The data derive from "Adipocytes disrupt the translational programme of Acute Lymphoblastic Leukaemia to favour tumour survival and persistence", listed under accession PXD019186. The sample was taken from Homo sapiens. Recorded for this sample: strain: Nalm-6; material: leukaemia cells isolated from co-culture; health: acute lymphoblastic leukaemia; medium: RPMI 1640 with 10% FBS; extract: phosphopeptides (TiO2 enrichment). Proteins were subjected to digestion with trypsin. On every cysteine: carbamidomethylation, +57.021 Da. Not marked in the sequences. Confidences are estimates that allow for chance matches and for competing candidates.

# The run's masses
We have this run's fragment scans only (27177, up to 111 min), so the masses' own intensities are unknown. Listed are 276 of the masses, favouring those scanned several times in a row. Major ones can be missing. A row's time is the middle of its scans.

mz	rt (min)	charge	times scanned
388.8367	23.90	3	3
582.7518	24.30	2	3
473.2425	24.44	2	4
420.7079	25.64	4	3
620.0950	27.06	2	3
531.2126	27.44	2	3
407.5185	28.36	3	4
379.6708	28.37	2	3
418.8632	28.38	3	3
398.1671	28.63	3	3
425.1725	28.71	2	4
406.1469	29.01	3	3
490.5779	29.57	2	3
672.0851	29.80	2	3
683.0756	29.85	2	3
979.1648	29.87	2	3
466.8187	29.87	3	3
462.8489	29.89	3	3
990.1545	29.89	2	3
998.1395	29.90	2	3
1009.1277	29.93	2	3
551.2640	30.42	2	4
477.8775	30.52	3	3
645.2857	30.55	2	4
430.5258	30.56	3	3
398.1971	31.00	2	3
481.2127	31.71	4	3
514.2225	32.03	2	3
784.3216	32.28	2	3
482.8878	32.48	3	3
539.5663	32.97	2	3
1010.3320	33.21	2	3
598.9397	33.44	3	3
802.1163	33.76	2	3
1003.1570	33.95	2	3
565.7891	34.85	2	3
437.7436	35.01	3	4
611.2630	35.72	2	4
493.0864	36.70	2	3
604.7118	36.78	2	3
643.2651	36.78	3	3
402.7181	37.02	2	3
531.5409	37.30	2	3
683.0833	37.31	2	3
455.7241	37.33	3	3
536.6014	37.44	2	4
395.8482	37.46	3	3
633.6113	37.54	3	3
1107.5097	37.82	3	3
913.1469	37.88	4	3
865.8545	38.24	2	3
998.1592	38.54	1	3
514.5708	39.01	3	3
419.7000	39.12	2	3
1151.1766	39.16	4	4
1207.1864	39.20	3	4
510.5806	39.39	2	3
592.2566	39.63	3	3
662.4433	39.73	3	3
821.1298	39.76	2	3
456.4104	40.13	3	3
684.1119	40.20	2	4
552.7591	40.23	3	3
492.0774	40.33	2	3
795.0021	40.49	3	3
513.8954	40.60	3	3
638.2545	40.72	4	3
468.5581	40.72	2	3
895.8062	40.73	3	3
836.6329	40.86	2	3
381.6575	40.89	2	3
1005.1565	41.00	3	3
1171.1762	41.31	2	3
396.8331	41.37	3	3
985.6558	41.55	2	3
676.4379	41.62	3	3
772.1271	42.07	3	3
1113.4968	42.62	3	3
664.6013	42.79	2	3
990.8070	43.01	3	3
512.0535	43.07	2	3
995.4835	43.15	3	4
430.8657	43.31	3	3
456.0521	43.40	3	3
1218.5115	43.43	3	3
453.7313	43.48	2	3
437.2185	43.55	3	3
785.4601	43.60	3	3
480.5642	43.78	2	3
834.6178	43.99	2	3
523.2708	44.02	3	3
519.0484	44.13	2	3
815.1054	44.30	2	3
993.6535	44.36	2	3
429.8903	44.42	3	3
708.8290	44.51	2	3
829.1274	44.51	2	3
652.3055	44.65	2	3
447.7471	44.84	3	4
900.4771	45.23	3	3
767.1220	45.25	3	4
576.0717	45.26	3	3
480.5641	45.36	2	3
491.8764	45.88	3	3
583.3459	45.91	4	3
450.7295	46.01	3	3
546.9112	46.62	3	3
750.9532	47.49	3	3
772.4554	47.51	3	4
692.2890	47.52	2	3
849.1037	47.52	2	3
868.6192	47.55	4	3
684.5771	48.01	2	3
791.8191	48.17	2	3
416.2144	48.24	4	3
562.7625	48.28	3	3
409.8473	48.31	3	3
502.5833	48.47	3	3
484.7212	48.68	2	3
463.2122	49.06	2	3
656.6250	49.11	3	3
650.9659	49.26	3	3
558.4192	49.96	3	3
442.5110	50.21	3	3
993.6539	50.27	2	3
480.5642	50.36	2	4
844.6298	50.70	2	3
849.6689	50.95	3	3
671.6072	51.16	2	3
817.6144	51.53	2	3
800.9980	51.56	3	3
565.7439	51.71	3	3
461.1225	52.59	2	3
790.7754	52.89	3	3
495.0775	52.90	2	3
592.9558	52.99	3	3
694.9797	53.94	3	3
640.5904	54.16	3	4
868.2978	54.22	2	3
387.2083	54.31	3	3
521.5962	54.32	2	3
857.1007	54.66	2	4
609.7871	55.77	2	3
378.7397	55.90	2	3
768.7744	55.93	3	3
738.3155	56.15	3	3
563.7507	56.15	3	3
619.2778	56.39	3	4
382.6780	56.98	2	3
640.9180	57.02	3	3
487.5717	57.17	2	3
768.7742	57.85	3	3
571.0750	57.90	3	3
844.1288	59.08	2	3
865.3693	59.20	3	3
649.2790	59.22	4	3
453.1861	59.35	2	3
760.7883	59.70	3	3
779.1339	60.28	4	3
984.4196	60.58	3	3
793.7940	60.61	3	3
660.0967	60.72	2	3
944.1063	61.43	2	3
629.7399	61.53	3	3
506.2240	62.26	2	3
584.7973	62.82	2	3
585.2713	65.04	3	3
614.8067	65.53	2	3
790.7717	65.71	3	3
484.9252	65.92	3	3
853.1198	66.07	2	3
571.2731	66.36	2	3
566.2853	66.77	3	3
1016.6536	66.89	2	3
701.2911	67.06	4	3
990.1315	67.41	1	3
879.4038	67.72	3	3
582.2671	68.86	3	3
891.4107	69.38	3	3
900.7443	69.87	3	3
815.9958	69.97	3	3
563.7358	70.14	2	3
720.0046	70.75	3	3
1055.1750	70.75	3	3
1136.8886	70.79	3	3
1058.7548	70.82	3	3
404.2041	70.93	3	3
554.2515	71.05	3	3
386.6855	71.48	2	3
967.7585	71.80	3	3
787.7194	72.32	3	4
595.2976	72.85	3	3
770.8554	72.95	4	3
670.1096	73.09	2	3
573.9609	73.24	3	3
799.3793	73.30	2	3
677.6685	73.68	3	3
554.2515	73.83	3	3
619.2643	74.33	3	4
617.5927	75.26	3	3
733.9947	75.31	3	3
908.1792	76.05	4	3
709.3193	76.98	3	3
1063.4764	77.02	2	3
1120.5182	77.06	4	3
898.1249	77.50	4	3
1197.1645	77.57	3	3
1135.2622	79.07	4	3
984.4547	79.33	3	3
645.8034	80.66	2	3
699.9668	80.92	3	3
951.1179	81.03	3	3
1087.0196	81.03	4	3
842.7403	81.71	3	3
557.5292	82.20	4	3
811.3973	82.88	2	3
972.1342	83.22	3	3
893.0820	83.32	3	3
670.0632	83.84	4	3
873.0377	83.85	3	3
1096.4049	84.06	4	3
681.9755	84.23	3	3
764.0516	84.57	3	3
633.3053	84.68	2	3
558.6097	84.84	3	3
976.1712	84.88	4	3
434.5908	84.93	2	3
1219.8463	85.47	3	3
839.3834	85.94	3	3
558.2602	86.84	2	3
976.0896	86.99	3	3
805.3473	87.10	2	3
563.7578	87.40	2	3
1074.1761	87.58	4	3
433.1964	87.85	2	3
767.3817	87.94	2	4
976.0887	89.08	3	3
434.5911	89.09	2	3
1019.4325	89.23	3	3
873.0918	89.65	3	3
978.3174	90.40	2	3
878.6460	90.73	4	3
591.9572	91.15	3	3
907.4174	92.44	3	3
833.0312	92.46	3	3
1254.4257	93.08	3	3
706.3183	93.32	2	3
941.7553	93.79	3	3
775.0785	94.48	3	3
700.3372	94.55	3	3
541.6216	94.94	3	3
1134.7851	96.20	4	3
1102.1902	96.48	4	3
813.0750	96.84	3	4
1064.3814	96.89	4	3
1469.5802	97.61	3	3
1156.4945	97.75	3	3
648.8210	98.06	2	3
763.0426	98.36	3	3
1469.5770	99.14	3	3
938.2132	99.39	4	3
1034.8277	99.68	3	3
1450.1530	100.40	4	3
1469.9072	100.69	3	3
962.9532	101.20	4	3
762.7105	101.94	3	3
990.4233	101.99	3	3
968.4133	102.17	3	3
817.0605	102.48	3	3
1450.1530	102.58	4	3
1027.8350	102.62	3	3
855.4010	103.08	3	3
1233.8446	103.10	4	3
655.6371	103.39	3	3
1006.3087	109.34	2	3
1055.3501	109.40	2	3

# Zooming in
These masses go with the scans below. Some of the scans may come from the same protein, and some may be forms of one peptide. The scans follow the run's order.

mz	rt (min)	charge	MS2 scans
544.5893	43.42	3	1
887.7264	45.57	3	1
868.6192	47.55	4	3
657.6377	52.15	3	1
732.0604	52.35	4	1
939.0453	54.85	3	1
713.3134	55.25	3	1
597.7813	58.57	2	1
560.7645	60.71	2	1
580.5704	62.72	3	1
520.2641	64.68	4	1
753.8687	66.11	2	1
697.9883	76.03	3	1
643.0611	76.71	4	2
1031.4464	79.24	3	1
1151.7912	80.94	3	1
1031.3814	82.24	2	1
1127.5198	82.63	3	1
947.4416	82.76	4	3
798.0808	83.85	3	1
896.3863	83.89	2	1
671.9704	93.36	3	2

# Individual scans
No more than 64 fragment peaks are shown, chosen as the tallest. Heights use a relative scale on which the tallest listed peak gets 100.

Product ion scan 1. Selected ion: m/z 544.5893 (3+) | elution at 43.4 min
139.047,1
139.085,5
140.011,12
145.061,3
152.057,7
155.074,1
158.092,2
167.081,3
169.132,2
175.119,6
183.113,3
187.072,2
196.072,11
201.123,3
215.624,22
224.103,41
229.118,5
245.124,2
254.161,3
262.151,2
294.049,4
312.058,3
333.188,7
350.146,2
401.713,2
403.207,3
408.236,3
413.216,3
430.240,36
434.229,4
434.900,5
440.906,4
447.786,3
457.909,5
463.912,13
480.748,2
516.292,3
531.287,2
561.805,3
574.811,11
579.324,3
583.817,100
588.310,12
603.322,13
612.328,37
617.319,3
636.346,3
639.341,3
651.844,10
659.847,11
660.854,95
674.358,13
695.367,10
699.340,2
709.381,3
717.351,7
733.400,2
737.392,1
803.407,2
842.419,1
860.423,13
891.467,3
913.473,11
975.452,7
Proposed sequence: GSS[+79.9663]PGPRPVEGTPASR
Est. probability: 0.99
From: Chromatin assembly factor 1 subunit B (CHAF1B, Q13112)
Identified fragments: b2 at 145.061 | y1-NH3 at 158.092 | y1 at 175.119 | internal-EG at 187.072 | internal-VE-CO at 201.123 | y4^2+ at 215.624 | internal-VE at 229.118 | y2-NH3 at 245.124 | internal-PR at 254.161 | y2 at 262.151 | b3-H2O at 294.049 | b3 at 312.058 | y3 at 333.188 | internal-PGPR at 408.236 | y4-NH3 at 413.216 | y4 at 430.240 | y13^3+ at 440.906 | y5 at 531.287 | y11-H2O^2+ at 574.811 | internal-PRPVE at 579.324 | y11^2+ at 583.817 | y6 at 588.310 | y12-H2O^2+ at 603.322 | y12^2+ at 612.328 | internal-PRPVEG at 636.346 | y13-H2O^2+ at 651.844 | y13^2+ at 660.854 | y14-H3PO4^2+ at 695.367 | y7-H2O at 699.340 | y7 at 717.351 | y9 at 913.473

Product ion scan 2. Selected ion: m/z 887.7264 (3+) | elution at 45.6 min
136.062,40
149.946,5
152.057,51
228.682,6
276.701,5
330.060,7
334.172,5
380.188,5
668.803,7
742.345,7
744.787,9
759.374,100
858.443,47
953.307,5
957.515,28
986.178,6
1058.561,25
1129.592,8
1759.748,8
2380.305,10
Proposed sequence: S[+79.9663]PGPNHTSNSSNASNATVVPQNSSAR
Est. probability: 0.35
Other possibilities: SPGPNHTS[+79.9663]NSSNASNATVVPQNSSAR (prob. 0.05); SPGPNHTSNS[+79.9663]SNASNATVVPQNSSAR (prob. 0.05); SPGPNHTSNSS[+79.9663]NASNATVVPQNSSAR (prob. 0.05); none of these (prob. 0.50)
From: WW domain-containing adapter protein with coiled-coil (WAC, Q9BTA9), if the peptide is right
Identified fragments (top candidate): y7^2+ at 380.188 | y7-NH3 at 742.345 | y7 at 759.374 | y8 at 858.443 | y9 at 957.515 | y10 at 1058.561 | y11 at 1129.592

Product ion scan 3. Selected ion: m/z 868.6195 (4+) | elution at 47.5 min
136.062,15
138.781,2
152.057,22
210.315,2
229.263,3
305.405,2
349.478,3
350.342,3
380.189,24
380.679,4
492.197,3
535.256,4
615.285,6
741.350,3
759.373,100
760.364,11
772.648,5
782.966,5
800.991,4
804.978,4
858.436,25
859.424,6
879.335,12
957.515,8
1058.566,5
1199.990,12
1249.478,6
Proposed sequence: SSSQRS[+79.9663]PS[+79.9663]PGPNHTSNSSNASNATVVPQNSSAR as its M+1 isotope
Est. probability: 0.15
Other possibilities: S[+79.9663]SSQRSPS[+79.9663]PGPNHTSNSSNASNATVVPQNSSAR as its M+1 isotope (prob. 0.10); none of these (prob. 0.75)
From: WW domain-containing adapter protein with coiled-coil (WAC, Q9BTA9), if the peptide is right
Identified fragments (top candidate): y7^2+ at 380.189 | b6-H3PO4 at 615.285 | y7-H2O at 741.350 | y7 at 759.373 | b23^3+ at 804.978 | y8 at 858.436 | b8-H3PO4 at 879.335 | y9 at 957.515 | y10 at 1058.566

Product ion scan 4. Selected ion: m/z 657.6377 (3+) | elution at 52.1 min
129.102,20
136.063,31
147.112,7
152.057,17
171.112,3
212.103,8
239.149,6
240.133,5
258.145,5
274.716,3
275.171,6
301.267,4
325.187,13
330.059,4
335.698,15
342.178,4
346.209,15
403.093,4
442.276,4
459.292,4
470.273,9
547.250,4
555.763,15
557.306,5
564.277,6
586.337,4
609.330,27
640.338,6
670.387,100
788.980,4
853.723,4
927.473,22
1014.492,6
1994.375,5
Proposed sequence: KQNVSTSNSGS[+79.9663]MPNLAQK
Est. probability: 0.70
Other possibilities: KQNVSTSNS[+79.9663]GSMPNLAQK (prob. 0.20)
From: FERM domain-containing protein 4B (FRMD4B, Q9Y2L6)
Identified fragments (top candidate): y1-H2O at 129.102 | y1 at 147.112 | internal-PN at 212.103 | b2-H2O at 239.149 | b2-NH3 at 240.133 | y2-NH3 at 258.145 | y2 at 275.171 | internal-PNL at 325.187 | y6^2+ at 335.698 | internal-QNV at 342.178 | y3 at 346.209 | a4 at 442.276 | y4 at 459.292 | b4 at 470.273 | b5 at 557.306 | b6-H2O at 640.338 | y6 at 670.387 | y9-H3PO4 at 927.473

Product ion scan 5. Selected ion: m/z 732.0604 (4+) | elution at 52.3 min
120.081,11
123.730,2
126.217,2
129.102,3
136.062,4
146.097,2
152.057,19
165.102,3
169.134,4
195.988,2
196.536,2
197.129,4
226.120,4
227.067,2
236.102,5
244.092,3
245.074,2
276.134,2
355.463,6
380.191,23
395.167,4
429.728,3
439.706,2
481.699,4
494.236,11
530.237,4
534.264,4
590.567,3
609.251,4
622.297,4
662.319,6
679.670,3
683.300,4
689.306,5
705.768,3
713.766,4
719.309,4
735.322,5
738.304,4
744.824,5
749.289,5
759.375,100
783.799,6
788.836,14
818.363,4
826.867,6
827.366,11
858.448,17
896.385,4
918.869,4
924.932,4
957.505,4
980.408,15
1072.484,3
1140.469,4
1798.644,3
Proposed sequence: S[+79.9663]PS[+79.9663]PGPNHTSNSSNASNATVVPQNSSAR
Est. probability: 0.25
Other possibilities: S[+79.9663]PSPGPNHTS[+79.9663]NSSNASNATVVPQNSSAR (prob. 0.10); S[+79.9663]PSPGPNHTSNS[+79.9663]SNASNATVVPQNSSAR (prob. 0.10); S[+79.9663]PSPGPNHTSNSS[+79.9663]NASNATVVPQNSSAR (prob. 0.10); none of these (prob. 0.45)
From: WW domain-containing adapter protein with coiled-coil (WAC, Q9BTA9), if the peptide is right
Identified fragments (top candidate): internal-VP-CO at 169.134 | internal-VP at 197.129 | internal-PQ at 226.120 | y7^2+ at 380.191 | y8^2+ at 429.728 | y5 at 534.264 | y6 at 662.319 | b14-H3PO4^2+ at 713.766 | b15-H3PO4^2+ at 749.289 | y7 at 759.375 | y8 at 858.448 | y9 at 957.505

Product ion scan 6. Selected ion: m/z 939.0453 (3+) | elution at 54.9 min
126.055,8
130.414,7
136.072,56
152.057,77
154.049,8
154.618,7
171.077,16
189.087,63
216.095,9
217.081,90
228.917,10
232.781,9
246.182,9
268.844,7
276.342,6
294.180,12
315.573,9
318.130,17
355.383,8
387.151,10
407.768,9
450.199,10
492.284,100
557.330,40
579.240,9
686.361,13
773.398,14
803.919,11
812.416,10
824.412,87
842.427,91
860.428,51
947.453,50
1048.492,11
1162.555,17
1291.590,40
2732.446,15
Proposed sequence: SETSTS[+79.9663]DNTETYQENTSSSGHPTFK
Est. probability: 0.25
Other possibilities: SETS[+79.9663]TSDNTETYQENTSSSGHPTFK (prob. 0.20); SETSTSDNTET[+79.9663]YQENTSSSGHPTFK (prob. 0.20); SETSTSDNT[+79.9663]ETYQENTSSSGHPTFK (prob. 0.15); none of these (prob. 0.20)
From: E3 ubiquitin-protein ligase RNF138 (RNF138, Q8WVD3), if the peptide is right
Identified fragments (top candidate): a2 at 189.087 | b2 at 217.081 | y2 at 294.180 | b3 at 318.130 | b4-H2O at 387.151 | y4 at 492.284 | y6 at 686.361 | y7 at 773.398 | y8-H2O at 842.427 | y8 at 860.428 | y9 at 947.453 | y10 at 1048.492 | y11 at 1162.555 | y12 at 1291.590

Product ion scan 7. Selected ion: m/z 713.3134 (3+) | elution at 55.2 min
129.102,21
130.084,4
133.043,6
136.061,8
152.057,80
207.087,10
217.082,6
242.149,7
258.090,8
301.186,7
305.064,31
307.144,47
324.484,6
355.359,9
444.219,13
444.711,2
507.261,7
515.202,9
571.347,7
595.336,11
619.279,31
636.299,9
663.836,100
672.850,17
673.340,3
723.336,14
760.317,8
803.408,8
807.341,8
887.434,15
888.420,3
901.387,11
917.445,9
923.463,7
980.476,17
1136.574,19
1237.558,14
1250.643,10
Proposed sequence: HS[+79.9663]PIKEEPCGSLSETVCK
Est. probability: 0.99
From: Male-specific lethal 1 homolog (MSL1, Q68DK7)
Identified fragments: y1-H2O at 129.102 | y1-NH3 at 130.084 | imm. C(cam) at 133.043 | b2-H3PO4 at 207.087 | b2 at 305.064 | y2 at 307.144 | y4 at 507.261 | b4 at 515.202 | y11^2+ at 619.279 | y5 at 636.299 | y6 at 723.336 | b7-H3PO4 at 803.408 | b14-H2O^2+ at 807.341 | b7 at 901.387 | y16^2+ at 917.445 | y8 at 923.463 | y9 at 980.476 | y11 at 1237.558

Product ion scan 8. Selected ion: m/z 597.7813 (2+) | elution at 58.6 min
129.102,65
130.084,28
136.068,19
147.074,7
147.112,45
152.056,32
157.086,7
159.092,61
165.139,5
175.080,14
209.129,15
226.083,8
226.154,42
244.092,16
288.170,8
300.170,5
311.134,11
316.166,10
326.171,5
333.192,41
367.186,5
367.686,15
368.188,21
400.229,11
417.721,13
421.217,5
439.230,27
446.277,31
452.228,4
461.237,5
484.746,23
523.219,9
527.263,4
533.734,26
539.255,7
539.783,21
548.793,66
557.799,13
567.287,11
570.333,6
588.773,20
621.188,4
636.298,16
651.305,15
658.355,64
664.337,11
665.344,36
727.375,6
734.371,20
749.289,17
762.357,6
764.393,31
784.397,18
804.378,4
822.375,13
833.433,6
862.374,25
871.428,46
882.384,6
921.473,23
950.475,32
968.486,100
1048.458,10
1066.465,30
Proposed sequence: KPSGS[+79.9663]PDLWK
Est. probability: 0.98
From: Chromosome alignment-maintaining phosphoprotein 1 (CHAMP1, Q96JM3)
Identified fragments: y1-H2O at 129.102 | y1-NH3 at 130.084 | y1 at 147.112 | imm. W at 159.092 | b2-NH3 at 209.129 | b2 at 226.154 | internal-LW at 300.170 | y2-NH3 at 316.166 | internal-PDL at 326.171 | y2 at 333.192 | b5-H3PO4 at 439.230 | y3 at 446.277 | y9-H3PO4^2+ at 484.746 | y9^2+ at 533.734 | prec-H3PO4^2+ at 548.793 | prec-H2O^2+ at 588.773 | internal-PSGS[+79.9663]PD at 621.188 | b7-H3PO4 at 651.305 | y5 at 658.355 | y6-H3PO4 at 727.375 | b7 at 749.289 | b8-H3PO4 at 764.393 | y7-H3PO4 at 784.397 | b8 at 862.374 | y8-H3PO4 at 871.428 | y7 at 882.384 | b9-H3PO4 at 950.475 | y9-H3PO4 at 968.486 | b9 at 1048.458 | y9 at 1066.465

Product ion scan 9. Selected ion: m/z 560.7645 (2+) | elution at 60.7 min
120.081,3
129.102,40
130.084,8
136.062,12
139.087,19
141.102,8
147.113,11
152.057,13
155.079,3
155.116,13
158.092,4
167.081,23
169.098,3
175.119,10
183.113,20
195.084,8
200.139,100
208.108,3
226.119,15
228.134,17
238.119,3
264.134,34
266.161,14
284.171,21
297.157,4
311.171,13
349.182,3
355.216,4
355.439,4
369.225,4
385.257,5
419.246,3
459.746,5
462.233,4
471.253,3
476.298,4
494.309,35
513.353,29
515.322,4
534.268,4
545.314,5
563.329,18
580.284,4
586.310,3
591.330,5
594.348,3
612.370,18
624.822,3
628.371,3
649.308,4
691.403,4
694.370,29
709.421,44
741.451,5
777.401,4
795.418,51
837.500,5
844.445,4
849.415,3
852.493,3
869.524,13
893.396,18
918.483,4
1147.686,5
Proposed sequence: NLTMS[+79.9663]PLHK
Est. probability: 0.99
From: Histone-lysine N-methyltransferase 2D (KMT2D, O14686)
Identified fragments: y1-H2O at 129.102 | y1-NH3 at 130.084 | y1 at 147.113 | a2 at 200.139 | b2 at 228.134 | y2-H2O at 266.161 | y2 at 284.171 | b3-H2O at 311.171 | y4-H2O at 476.298 | y4 at 494.309 | y5-H3PO4 at 563.329 | y6-H3PO4 at 694.370 | y7-H3PO4 at 795.418 | y7 at 893.396

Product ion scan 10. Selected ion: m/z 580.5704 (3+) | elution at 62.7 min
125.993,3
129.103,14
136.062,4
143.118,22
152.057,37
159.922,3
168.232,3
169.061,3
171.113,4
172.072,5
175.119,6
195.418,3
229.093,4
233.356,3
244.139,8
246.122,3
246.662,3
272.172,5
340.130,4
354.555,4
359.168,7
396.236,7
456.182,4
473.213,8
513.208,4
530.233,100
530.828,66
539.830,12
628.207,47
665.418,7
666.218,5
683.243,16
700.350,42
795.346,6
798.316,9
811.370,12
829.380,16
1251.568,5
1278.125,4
Proposed sequence: GGGGGQDNGLEGLGNDS[+79.9663]R
Est. probability: 0.99
From: U1 small nuclear ribonucleoprotein 70 kDa (SNRNP70, P08621)
Identified fragments: internal-GL-CO at 143.118 | internal-GL at 171.113 | b3 at 172.072 | y1 at 175.119 | b4 at 229.093 | y2-H3PO4 at 244.139 | y3-H3PO4 at 359.168 | y4-H3PO4 at 473.213 | y5-H3PO4 at 530.233 | y5 at 628.207 | b9-NH3 at 683.243 | y7 at 798.316 | y8-H3PO4 at 829.380

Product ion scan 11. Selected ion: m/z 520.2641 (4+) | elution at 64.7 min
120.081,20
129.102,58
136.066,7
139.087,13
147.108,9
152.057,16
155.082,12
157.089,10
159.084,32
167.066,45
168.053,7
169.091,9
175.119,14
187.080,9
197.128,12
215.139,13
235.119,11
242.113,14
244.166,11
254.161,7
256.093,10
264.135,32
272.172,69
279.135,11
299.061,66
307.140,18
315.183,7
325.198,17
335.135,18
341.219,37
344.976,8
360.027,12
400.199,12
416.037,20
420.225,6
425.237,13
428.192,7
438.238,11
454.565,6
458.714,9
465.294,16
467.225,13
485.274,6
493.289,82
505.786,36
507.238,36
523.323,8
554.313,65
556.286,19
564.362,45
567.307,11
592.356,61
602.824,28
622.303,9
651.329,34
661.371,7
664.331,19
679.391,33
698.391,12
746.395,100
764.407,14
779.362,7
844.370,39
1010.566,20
Proposed sequence: RPAPAVSPGSWKPGPPGS[+79.9663]PR
Est. probability: 0.85
Other possibilities: RPAPAVSPGS[+79.9663]WKPGPPGSPR (prob. 0.05)
From: Chromosome alignment-maintaining phosphoprotein 1 (CHAMP1, Q96JM3)
Identified fragments (top candidate): y1 at 175.119 | internal-SPG at 242.113 | b2 at 254.161 | y2 at 272.172 | b3 at 325.198 | internal-PGSW at 428.192 | a5 at 465.294 | y13^3+ at 467.225 | b5 at 493.289 | internal-PGSWK at 556.286 | a6 at 564.362 | b6 at 592.356 | b7-H2O at 661.371 | b7 at 679.391 | y8-H3PO4 at 746.395 | y8 at 844.370

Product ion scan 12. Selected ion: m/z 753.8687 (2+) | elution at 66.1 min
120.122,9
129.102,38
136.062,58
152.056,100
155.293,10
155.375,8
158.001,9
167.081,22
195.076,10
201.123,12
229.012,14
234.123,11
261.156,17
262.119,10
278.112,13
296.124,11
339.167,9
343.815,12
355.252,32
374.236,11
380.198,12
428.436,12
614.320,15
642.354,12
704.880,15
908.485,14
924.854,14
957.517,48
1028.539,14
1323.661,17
Proposed sequence: IS[+79.9663]PTAGNQNGLLNK
Est. probability: 0.65
Other possibilities: ISPT[+79.9663]AGNQNGLLNK (prob. 0.25)
From: Autism susceptibility gene 2 protein (AUTS2, Q8WXX7)
Identified fragments (top candidate): y1-H2O at 129.102 | y2 at 261.156 | y3 at 374.236 | prec-H3PO4^2+ at 704.880 | y9 at 957.517 | y10 at 1028.539

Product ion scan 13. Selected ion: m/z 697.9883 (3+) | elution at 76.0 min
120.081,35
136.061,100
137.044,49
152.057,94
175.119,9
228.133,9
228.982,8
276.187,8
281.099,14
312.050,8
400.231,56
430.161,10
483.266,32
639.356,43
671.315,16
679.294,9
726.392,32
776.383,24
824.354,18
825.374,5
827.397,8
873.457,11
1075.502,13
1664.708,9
Proposed sequence: GGLNTPLHESDFSGVT[+79.9663]PQR
Est. probability: 0.99
From: Cell division cycle 5-like protein (CDC5L, Q99459)
Identified fragments: imm. F at 120.081 | y1 at 175.119 | b3 at 228.133 | y3 at 400.231 | y4-H3PO4 at 483.266 | y6-H3PO4 at 639.356 | y12-H3PO4^2+ at 671.315 | y7-H3PO4 at 726.392 | y14-H3PO4^2+ at 776.383 | y7 at 824.354 | y14^2+ at 825.374 | y8-H3PO4 at 873.457 | y10-H3PO4 at 1075.502

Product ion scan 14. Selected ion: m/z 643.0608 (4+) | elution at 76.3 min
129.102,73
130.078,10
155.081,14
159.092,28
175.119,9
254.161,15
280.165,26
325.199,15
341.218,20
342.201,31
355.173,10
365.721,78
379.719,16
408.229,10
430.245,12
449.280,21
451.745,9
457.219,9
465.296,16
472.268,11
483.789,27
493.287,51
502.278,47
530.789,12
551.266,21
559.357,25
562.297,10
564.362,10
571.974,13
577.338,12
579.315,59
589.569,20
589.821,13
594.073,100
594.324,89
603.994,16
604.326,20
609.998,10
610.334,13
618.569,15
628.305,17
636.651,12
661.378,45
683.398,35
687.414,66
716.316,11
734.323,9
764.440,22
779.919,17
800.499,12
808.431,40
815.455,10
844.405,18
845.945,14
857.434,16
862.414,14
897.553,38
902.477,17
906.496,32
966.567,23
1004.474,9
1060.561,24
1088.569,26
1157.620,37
Compared with scan 11, the neutral mass is about 491.19 Da heavier. Shared peaks include that scan's b2, b3 and b5.
Proposed sequence: RPAPAVS[+79.9663]PGSWKPGPPGS[+79.9663]PRPWK
Est. probability: 0.99
From: Chromosome alignment-maintaining phosphoprotein 1 (CHAMP1, Q96JM3)
Identified fragments: y1-H2O at 129.102 | internal-PG at 155.081 | imm. W at 159.092 | b2 at 254.161 | b3 at 325.199 | y5^2+ at 342.201 | b8-H3PO4^2+ at 379.719 | b9-H3PO4^2+ at 408.229 | y3 at 430.245 | b10-H3PO4^2+ at 451.745 | b9^2+ at 457.219 | a5 at 465.296 | b5 at 493.287 | y9-H3PO4^2+ at 502.278 | y10-H3PO4^2+ at 530.789 | y9^2+ at 551.266 | y11-H3PO4^2+ at 579.315 | prec-H3PO4^4+ at 618.569 | y11^2+ at 628.305 | b7-H3PO4 at 661.378 | y5 at 683.398 | y14-H3PO4^2+ at 779.919 | y15-H3PO4^2+ at 808.431 | b9-H3PO4 at 815.455 | b10-H3PO4 at 902.477 | y8-H3PO4 at 906.496 | y8 at 1004.474 | y10-H3PO4 at 1060.561 | b11-H3PO4 at 1088.569 | y11-H3PO4 at 1157.620

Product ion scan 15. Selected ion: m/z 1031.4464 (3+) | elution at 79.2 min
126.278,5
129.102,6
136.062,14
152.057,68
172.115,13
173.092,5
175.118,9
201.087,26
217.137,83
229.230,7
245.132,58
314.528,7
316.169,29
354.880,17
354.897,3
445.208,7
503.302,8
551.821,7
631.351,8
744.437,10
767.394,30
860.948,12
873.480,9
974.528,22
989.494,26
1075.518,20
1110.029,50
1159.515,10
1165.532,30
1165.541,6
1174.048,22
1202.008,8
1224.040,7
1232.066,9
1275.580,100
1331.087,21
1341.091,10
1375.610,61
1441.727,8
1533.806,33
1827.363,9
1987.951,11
Proposed sequence: MLAESDES[+79.9663]GDEESVSQTDKTELQNTLR
Est. probability: 0.98
From: Oxysterol-binding protein 1 (OSBP, P22059)
Identified fragments: internal-AE-CO at 173.092 | y1 at 175.118 | internal-AE at 201.087 | a2 at 217.137 | b2 at 245.132 | b3 at 316.169 | b4 at 445.208 | y4 at 503.302 | y9^2+ at 551.821 | y5 at 631.351 | y6 at 744.437 | y13^2+ at 767.394 | y7 at 873.480 | y8 at 974.528 | y17^2+ at 989.494 | y19^2+ at 1075.518 | y20-H3PO4^2+ at 1110.029 | y22-H3PO4^2+ at 1232.066 | y23-H3PO4^2+ at 1275.580 | y25-H3PO4^2+ at 1375.610 | y13 at 1533.806

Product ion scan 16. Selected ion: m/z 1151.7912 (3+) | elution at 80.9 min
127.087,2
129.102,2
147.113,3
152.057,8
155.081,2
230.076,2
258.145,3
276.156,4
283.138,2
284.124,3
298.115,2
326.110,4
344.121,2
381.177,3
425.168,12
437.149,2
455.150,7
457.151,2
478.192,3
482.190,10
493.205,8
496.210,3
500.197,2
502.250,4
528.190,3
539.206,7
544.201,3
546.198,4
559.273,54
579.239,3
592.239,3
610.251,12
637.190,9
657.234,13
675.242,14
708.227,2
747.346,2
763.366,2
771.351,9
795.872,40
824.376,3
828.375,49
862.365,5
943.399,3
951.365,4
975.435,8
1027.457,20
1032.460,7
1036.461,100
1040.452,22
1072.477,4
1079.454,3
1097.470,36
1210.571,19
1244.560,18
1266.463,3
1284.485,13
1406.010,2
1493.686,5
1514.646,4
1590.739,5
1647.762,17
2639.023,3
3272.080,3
Proposed sequence: GGGGDMAEPS[+79.9663]EAGDAPPDDGPPGELGPDGPDGPEEK
Est. probability: 0.90
From: U1 small nuclear ribonucleoprotein 70 kDa (SNRNP70, P08621)
Identified fragments: internal-GP-CO at 127.087 | y1-H2O at 129.102 | y1 at 147.113 | internal-GP at 155.081 | internal-GGD at 230.076 | y2-H2O at 258.145 | y2 at 276.156 | internal-DAP at 284.124 | b5-H2O at 326.110 | b5 at 344.121 | internal-DAPP at 381.177 | internal-PPDD at 425.168 | b6-H2O at 457.151 | internal-PPDDG at 482.190 | y4 at 502.250 | b7-H2O at 528.190 | b7 at 546.198 | y5 at 559.273 | internal-PPDDGP at 579.239 | internal-PS[+79.9663]EAGD at 637.190 | b8-H2O at 657.234 | b8 at 675.242 | y15^2+ at 747.346 | y7 at 771.351 | y16^2+ at 795.872 | y17^2+ at 824.376 | y8 at 828.375 | y9 at 943.399 | y21-H2O^2+ at 1027.457 | y21^2+ at 1036.461 | y10 at 1040.452 | y11-H2O at 1079.454 | y11 at 1097.470 | y12 at 1210.571 | b15-H3PO4 at 1284.485 | y15 at 1493.686 | y16 at 1590.739 | y17 at 1647.762

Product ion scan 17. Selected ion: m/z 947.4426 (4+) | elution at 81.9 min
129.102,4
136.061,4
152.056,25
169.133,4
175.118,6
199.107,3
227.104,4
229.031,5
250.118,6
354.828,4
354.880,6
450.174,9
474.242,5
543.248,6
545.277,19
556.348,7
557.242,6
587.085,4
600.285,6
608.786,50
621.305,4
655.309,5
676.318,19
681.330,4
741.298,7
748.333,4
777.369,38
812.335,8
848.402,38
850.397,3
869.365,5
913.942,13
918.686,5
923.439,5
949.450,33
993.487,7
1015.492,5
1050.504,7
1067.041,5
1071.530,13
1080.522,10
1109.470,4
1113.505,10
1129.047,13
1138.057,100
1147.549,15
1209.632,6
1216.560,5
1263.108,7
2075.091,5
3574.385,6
Proposed sequence: [-17.0265]-QHSNPGHAGPFPVVSVHNTTINPTS[+79.9663]PTTATMANANR
Est. probability: 0.90
From: E3 ubiquitin-protein ligase TRIM33 (TRIM33, Q9UPN9)
Identified fragments: y1 at 175.118 | internal-PT at 199.107 | b4 at 450.174 | y4 at 474.242 | y5 at 545.277 | b11^2+ at 557.242 | y12-H3PO4^2+ at 608.786 | b13^2+ at 655.309 | y6 at 676.318 | b7 at 741.298 | y7 at 777.369 | b8 at 812.335 | y8 at 848.402 | b9 at 869.365 | b18^2+ at 923.439 | y9 at 949.450 | b20-H2O^2+ at 1015.492 | y10 at 1050.504 | b11 at 1113.505 | b22-H2O^2+ at 1129.047 | b22^2+ at 1138.057 | y11 at 1147.549 | y12-H3PO4 at 1216.560

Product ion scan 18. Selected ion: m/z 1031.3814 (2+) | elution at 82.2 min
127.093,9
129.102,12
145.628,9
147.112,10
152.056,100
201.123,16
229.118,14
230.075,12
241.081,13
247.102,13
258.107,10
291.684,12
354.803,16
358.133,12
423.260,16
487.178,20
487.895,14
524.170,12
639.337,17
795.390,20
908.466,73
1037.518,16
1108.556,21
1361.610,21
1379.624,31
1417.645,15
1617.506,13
Proposed sequence: DNQES[+79.9663]SDAELS[+79.9663]SSEYIK
Est. probability: 0.30
Other possibilities: DNQES[+79.9663]SDAELSS[+79.9663]SEYIK (prob. 0.25); DNQESS[+79.9663]DAELS[+79.9663]SSEYIK (prob. 0.20); DNQESS[+79.9663]DAELSS[+79.9663]SEYIK (prob. 0.15)
From: Chromosome alignment-maintaining phosphoprotein 1 (CHAMP1, Q96JM3)
Identified fragments (top candidate): y1-H2O at 129.102 | y1 at 147.112 | b2 at 230.075 | b3 at 358.133 | y3 at 423.260 | b4 at 487.178 | y5 at 639.337 | y7-H3PO4 at 795.390 | y8-H3PO4 at 908.466 | y9-H3PO4 at 1037.518 | y10-H3PO4 at 1108.556

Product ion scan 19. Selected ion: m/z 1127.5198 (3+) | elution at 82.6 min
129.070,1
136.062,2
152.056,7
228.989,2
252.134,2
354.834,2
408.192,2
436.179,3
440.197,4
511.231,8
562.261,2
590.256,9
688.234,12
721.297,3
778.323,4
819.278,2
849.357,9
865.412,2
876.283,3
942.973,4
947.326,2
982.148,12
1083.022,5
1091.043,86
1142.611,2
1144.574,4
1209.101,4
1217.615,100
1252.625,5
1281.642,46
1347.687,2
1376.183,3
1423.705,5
Proposed sequence: [-17.0265]-QSGT[+79.9663]PPGMGAPGVPGAAGVGGAGGREPSTASGGGQLNR
Est. probability: 0.55
Other possibilities: [-17.0265]-QS[+79.9663]GTPPGMGAPGVPGAAGVGGAGGREPSTASGGGQLNR (prob. 0.05); none of these (prob. 0.40)
From: RAB11-binding protein RELCH (RELCH, Q9P260), if the peptide is right
Identified fragments (top candidate): internal-PPG at 252.134 | b5-H3PO4 at 436.179 | internal-PPGMG at 440.197 | internal-PPGMGA at 511.231 | b7-H3PO4 at 590.256 | b7 at 688.234 | b8-H3PO4 at 721.297 | b9-H3PO4 at 778.323 | b8 at 819.278 | b10-H3PO4 at 849.357 | y21^2+ at 942.973 | b10 at 947.326 | y25^2+ at 1091.043 | y12 at 1144.574 | y28-NH3^2+ at 1209.101 | y28^2+ at 1217.615 | y30^2+ at 1281.642

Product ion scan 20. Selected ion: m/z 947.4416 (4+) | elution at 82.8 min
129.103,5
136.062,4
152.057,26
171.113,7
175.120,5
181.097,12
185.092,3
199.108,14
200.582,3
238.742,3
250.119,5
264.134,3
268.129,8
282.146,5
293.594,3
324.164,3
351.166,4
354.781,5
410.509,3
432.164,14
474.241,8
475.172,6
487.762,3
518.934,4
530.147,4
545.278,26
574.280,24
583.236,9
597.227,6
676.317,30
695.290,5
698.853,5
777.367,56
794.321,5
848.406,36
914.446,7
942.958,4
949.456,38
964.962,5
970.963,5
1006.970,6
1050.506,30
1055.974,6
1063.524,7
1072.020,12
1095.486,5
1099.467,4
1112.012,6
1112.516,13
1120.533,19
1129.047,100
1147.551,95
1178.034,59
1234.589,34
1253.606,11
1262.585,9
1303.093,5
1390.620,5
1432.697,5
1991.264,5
Same precursor as scan 17. A modification may sit on another residue here, which would move the fragments between the two sites. Recurring here: scan 17's y4, y5, y6, y7, y8, y9, y10 and y11.
Proposed sequence: [-17.0265]-QHS[+79.9663]NPGHAGPFPVVSVHNTTINPTSPTTATMANANR
Est. probability: 0.99
From: E3 ubiquitin-protein ligase TRIM33 (TRIM33, Q9UPN9)
Identified fragments: internal-PT-CO at 171.113 | y1 at 175.120 | internal-PT-H2O at 181.097 | internal-SP at 185.092 | internal-PT at 199.108 | internal-SVH at 324.164 | b4-H3PO4 at 432.164 | y4 at 474.241 | b9^2+ at 475.172 | b4 at 530.147 | y5 at 545.278 | y11^2+ at 574.280 | b11^2+ at 597.227 | y6 at 676.317 | b13^2+ at 695.290 | y7 at 777.367 | b8-H3PO4 at 794.321 | y8 at 848.406 | y26^3+ at 914.446 | prec-H2O^4+ at 942.958 | y9 at 949.456 | b19-H3PO4^2+ at 964.962 | y10 at 1050.506 | b20-NH3^2+ at 1055.974 | b21-H3PO4^2+ at 1072.020 | b11-H3PO4 at 1095.486 | b21-H2O^2+ at 1112.012 | b21-NH3^2+ at 1112.516 | b22-H3PO4^2+ at 1129.047 | y11 at 1147.551 | b22^2+ at 1178.034 | y12 at 1234.589 | y14 at 1432.697

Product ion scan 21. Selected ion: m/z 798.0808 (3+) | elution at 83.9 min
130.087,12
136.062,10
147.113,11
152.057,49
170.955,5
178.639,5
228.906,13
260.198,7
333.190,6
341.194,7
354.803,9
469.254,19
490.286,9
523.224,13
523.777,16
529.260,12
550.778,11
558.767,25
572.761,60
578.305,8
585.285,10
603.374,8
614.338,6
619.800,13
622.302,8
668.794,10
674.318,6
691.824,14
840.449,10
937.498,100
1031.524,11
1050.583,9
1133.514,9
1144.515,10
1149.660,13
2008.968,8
Proposed sequence: SPRPAS[+79.9663]PASNVVVLPSGSTVYVK
Est. probability: 0.75
Other possibilities: SPRPASPAS[+79.9663]NVVVLPSGSTVYVK (prob. 0.10); none of these (prob. 0.15)
From: BRCA2-interacting transcriptional repressor EMSY (EMSY, Q7Z589)
Identified fragments (top candidate): y1-NH3 at 130.087 | y1 at 147.113 | b3 at 341.194 | y9^2+ at 469.254 | b10^2+ at 523.224 | b11-H3PO4^2+ at 523.777 | internal-PSGSTV at 529.260 | b11^2+ at 572.761 | b6-H3PO4 at 578.305 | b12^2+ at 622.302 | y8 at 840.449 | y9 at 937.498 | y10 at 1050.583 | b11 at 1144.515 | y11 at 1149.660

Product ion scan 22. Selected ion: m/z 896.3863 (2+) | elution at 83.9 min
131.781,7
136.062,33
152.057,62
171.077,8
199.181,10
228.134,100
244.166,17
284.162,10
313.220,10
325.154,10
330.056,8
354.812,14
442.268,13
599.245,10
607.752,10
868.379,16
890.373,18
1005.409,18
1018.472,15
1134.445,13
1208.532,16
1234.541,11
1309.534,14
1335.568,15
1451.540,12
Proposed sequence: GGLLTSEEDSGFSTS[+79.9663]PK
Est. probability: 0.75
Other possibilities: GGLLTSEEDSGFS[+79.9663]TSPK (prob. 0.15); GGLLTSEEDSGFST[+79.9663]SPK (prob. 0.05)
From: Zinc finger protein 148 (ZNF148, Q9UQR1)
Identified fragments (top candidate): b3 at 228.134 | y2 at 244.166 | b5 at 442.268 | y5 at 599.245 | y8 at 890.373 | y9 at 1005.409 | y10 at 1134.445 | y13 at 1451.540

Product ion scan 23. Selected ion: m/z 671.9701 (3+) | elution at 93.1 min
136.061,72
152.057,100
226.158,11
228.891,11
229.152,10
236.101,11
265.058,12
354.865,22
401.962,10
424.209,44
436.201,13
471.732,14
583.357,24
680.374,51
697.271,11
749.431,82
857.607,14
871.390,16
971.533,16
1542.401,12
Proposed sequence: S[+79.9663]PS[+79.9663]PLRGNVVPS[+79.9663]PLPTR
Est. probability: 0.85
Other possibilities: none of these (prob. 0.15)
From: Calcium-regulated heat-stable protein 1 (CARHSP1, Q9Y2V2)
Identified fragments: b2 at 265.058 | y7^2+ at 424.209 | b8-H3PO4^2+ at 436.201 | y5 at 583.357 | y7-H3PO4 at 749.431 | b8-H3PO4 at 871.390

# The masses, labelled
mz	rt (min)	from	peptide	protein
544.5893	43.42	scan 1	GSS[+79.9663]PGPRPVEGTPASR	CHAF1B
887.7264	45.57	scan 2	S[+79.9663]PGPNHTSNSSNASNATVVPQNSSAR (only a guess)	WAC, if the peptide is right
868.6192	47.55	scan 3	SSSQRS[+79.9663]PS[+79.9663]PGPNHTSNSSNASNATVVPQNSSAR as its M+1 isotope (only a guess)	WAC, if the peptide is right
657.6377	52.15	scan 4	KQNVSTSNSGS[+79.9663]MPNLAQK (site uncertain)	FRMD4B
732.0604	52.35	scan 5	S[+79.9663]PS[+79.9663]PGPNHTSNSSNASNATVVPQNSSAR (only a guess)	WAC, if the peptide is right
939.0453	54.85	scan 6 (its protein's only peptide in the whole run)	SETSTS[+79.9663]DNTETYQENTSSSGHPTFK (only a guess)	RNF138, if the peptide is right (rests on one peptide)
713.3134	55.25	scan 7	HS[+79.9663]PIKEEPCGSLSETVCK	MSL1
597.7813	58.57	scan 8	KPSGS[+79.9663]PDLWK	CHAMP1
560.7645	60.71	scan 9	NLTMS[+79.9663]PLHK	KMT2D
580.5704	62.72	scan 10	GGGGGQDNGLEGLGNDS[+79.9663]R	SNRNP70
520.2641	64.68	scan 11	RPAPAVSPGSWKPGPPGS[+79.9663]PR (site uncertain)	CHAMP1
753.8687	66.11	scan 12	IS[+79.9663]PTAGNQNGLLNK (site uncertain)	AUTS2
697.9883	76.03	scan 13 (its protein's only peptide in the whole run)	GGLNTPLHESDFSGVT[+79.9663]PQR	CDC5L (rests on one peptide)
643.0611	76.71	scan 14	RPAPAVS[+79.9663]PGSWKPGPPGS[+79.9663]PRPWK	CHAMP1
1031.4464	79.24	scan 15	MLAESDES[+79.9663]GDEESVSQTDKTELQNTLR	OSBP
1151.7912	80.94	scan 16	GGGGDMAEPS[+79.9663]EAGDAPPDDGPPGELGPDGPDGPEEK	SNRNP70
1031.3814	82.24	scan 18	DNQES[+79.9663]SDAELS[+79.9663]SSEYIK (site uncertain)	CHAMP1
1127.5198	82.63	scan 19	[-17.0265]-QSGT[+79.9663]PPGMGAPGVPGAAGVGGAGGREPSTASGGGQLNR (uncertain)	RELCH, if the peptide is right
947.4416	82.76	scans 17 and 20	[-17.0265]-QHS[+79.9663]NPGHAGPFPVVSVHNTTINPTSPTTATMANANR	TRIM33
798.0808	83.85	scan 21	SPRPAS[+79.9663]PASNVVVLPSGSTVYVK (site uncertain)	EMSY
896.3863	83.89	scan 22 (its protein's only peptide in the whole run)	GGLLTSEEDSGFSTS[+79.9663]PK (site uncertain)	ZNF148 (rests on one peptide)
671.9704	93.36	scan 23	S[+79.9663]PS[+79.9663]PLRGNVVPS[+79.9663]PLPTR	CARHSP1

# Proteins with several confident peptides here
- Scans 8, 11, 14 and 18: 4 peptides of Chromosome alignment-maintaining phosphoprotein 1 (CHAMP1, Q96JM3). These scans cover residues 302-324, 441-450 and 622-638 of its 812 residues.
- Scans 10 and 16: 2 peptides of U1 small nuclear ribonucleoprotein 70 kDa (SNRNP70, P08621). These scans cover residues 311-346 and 394-411 of its 437 residues.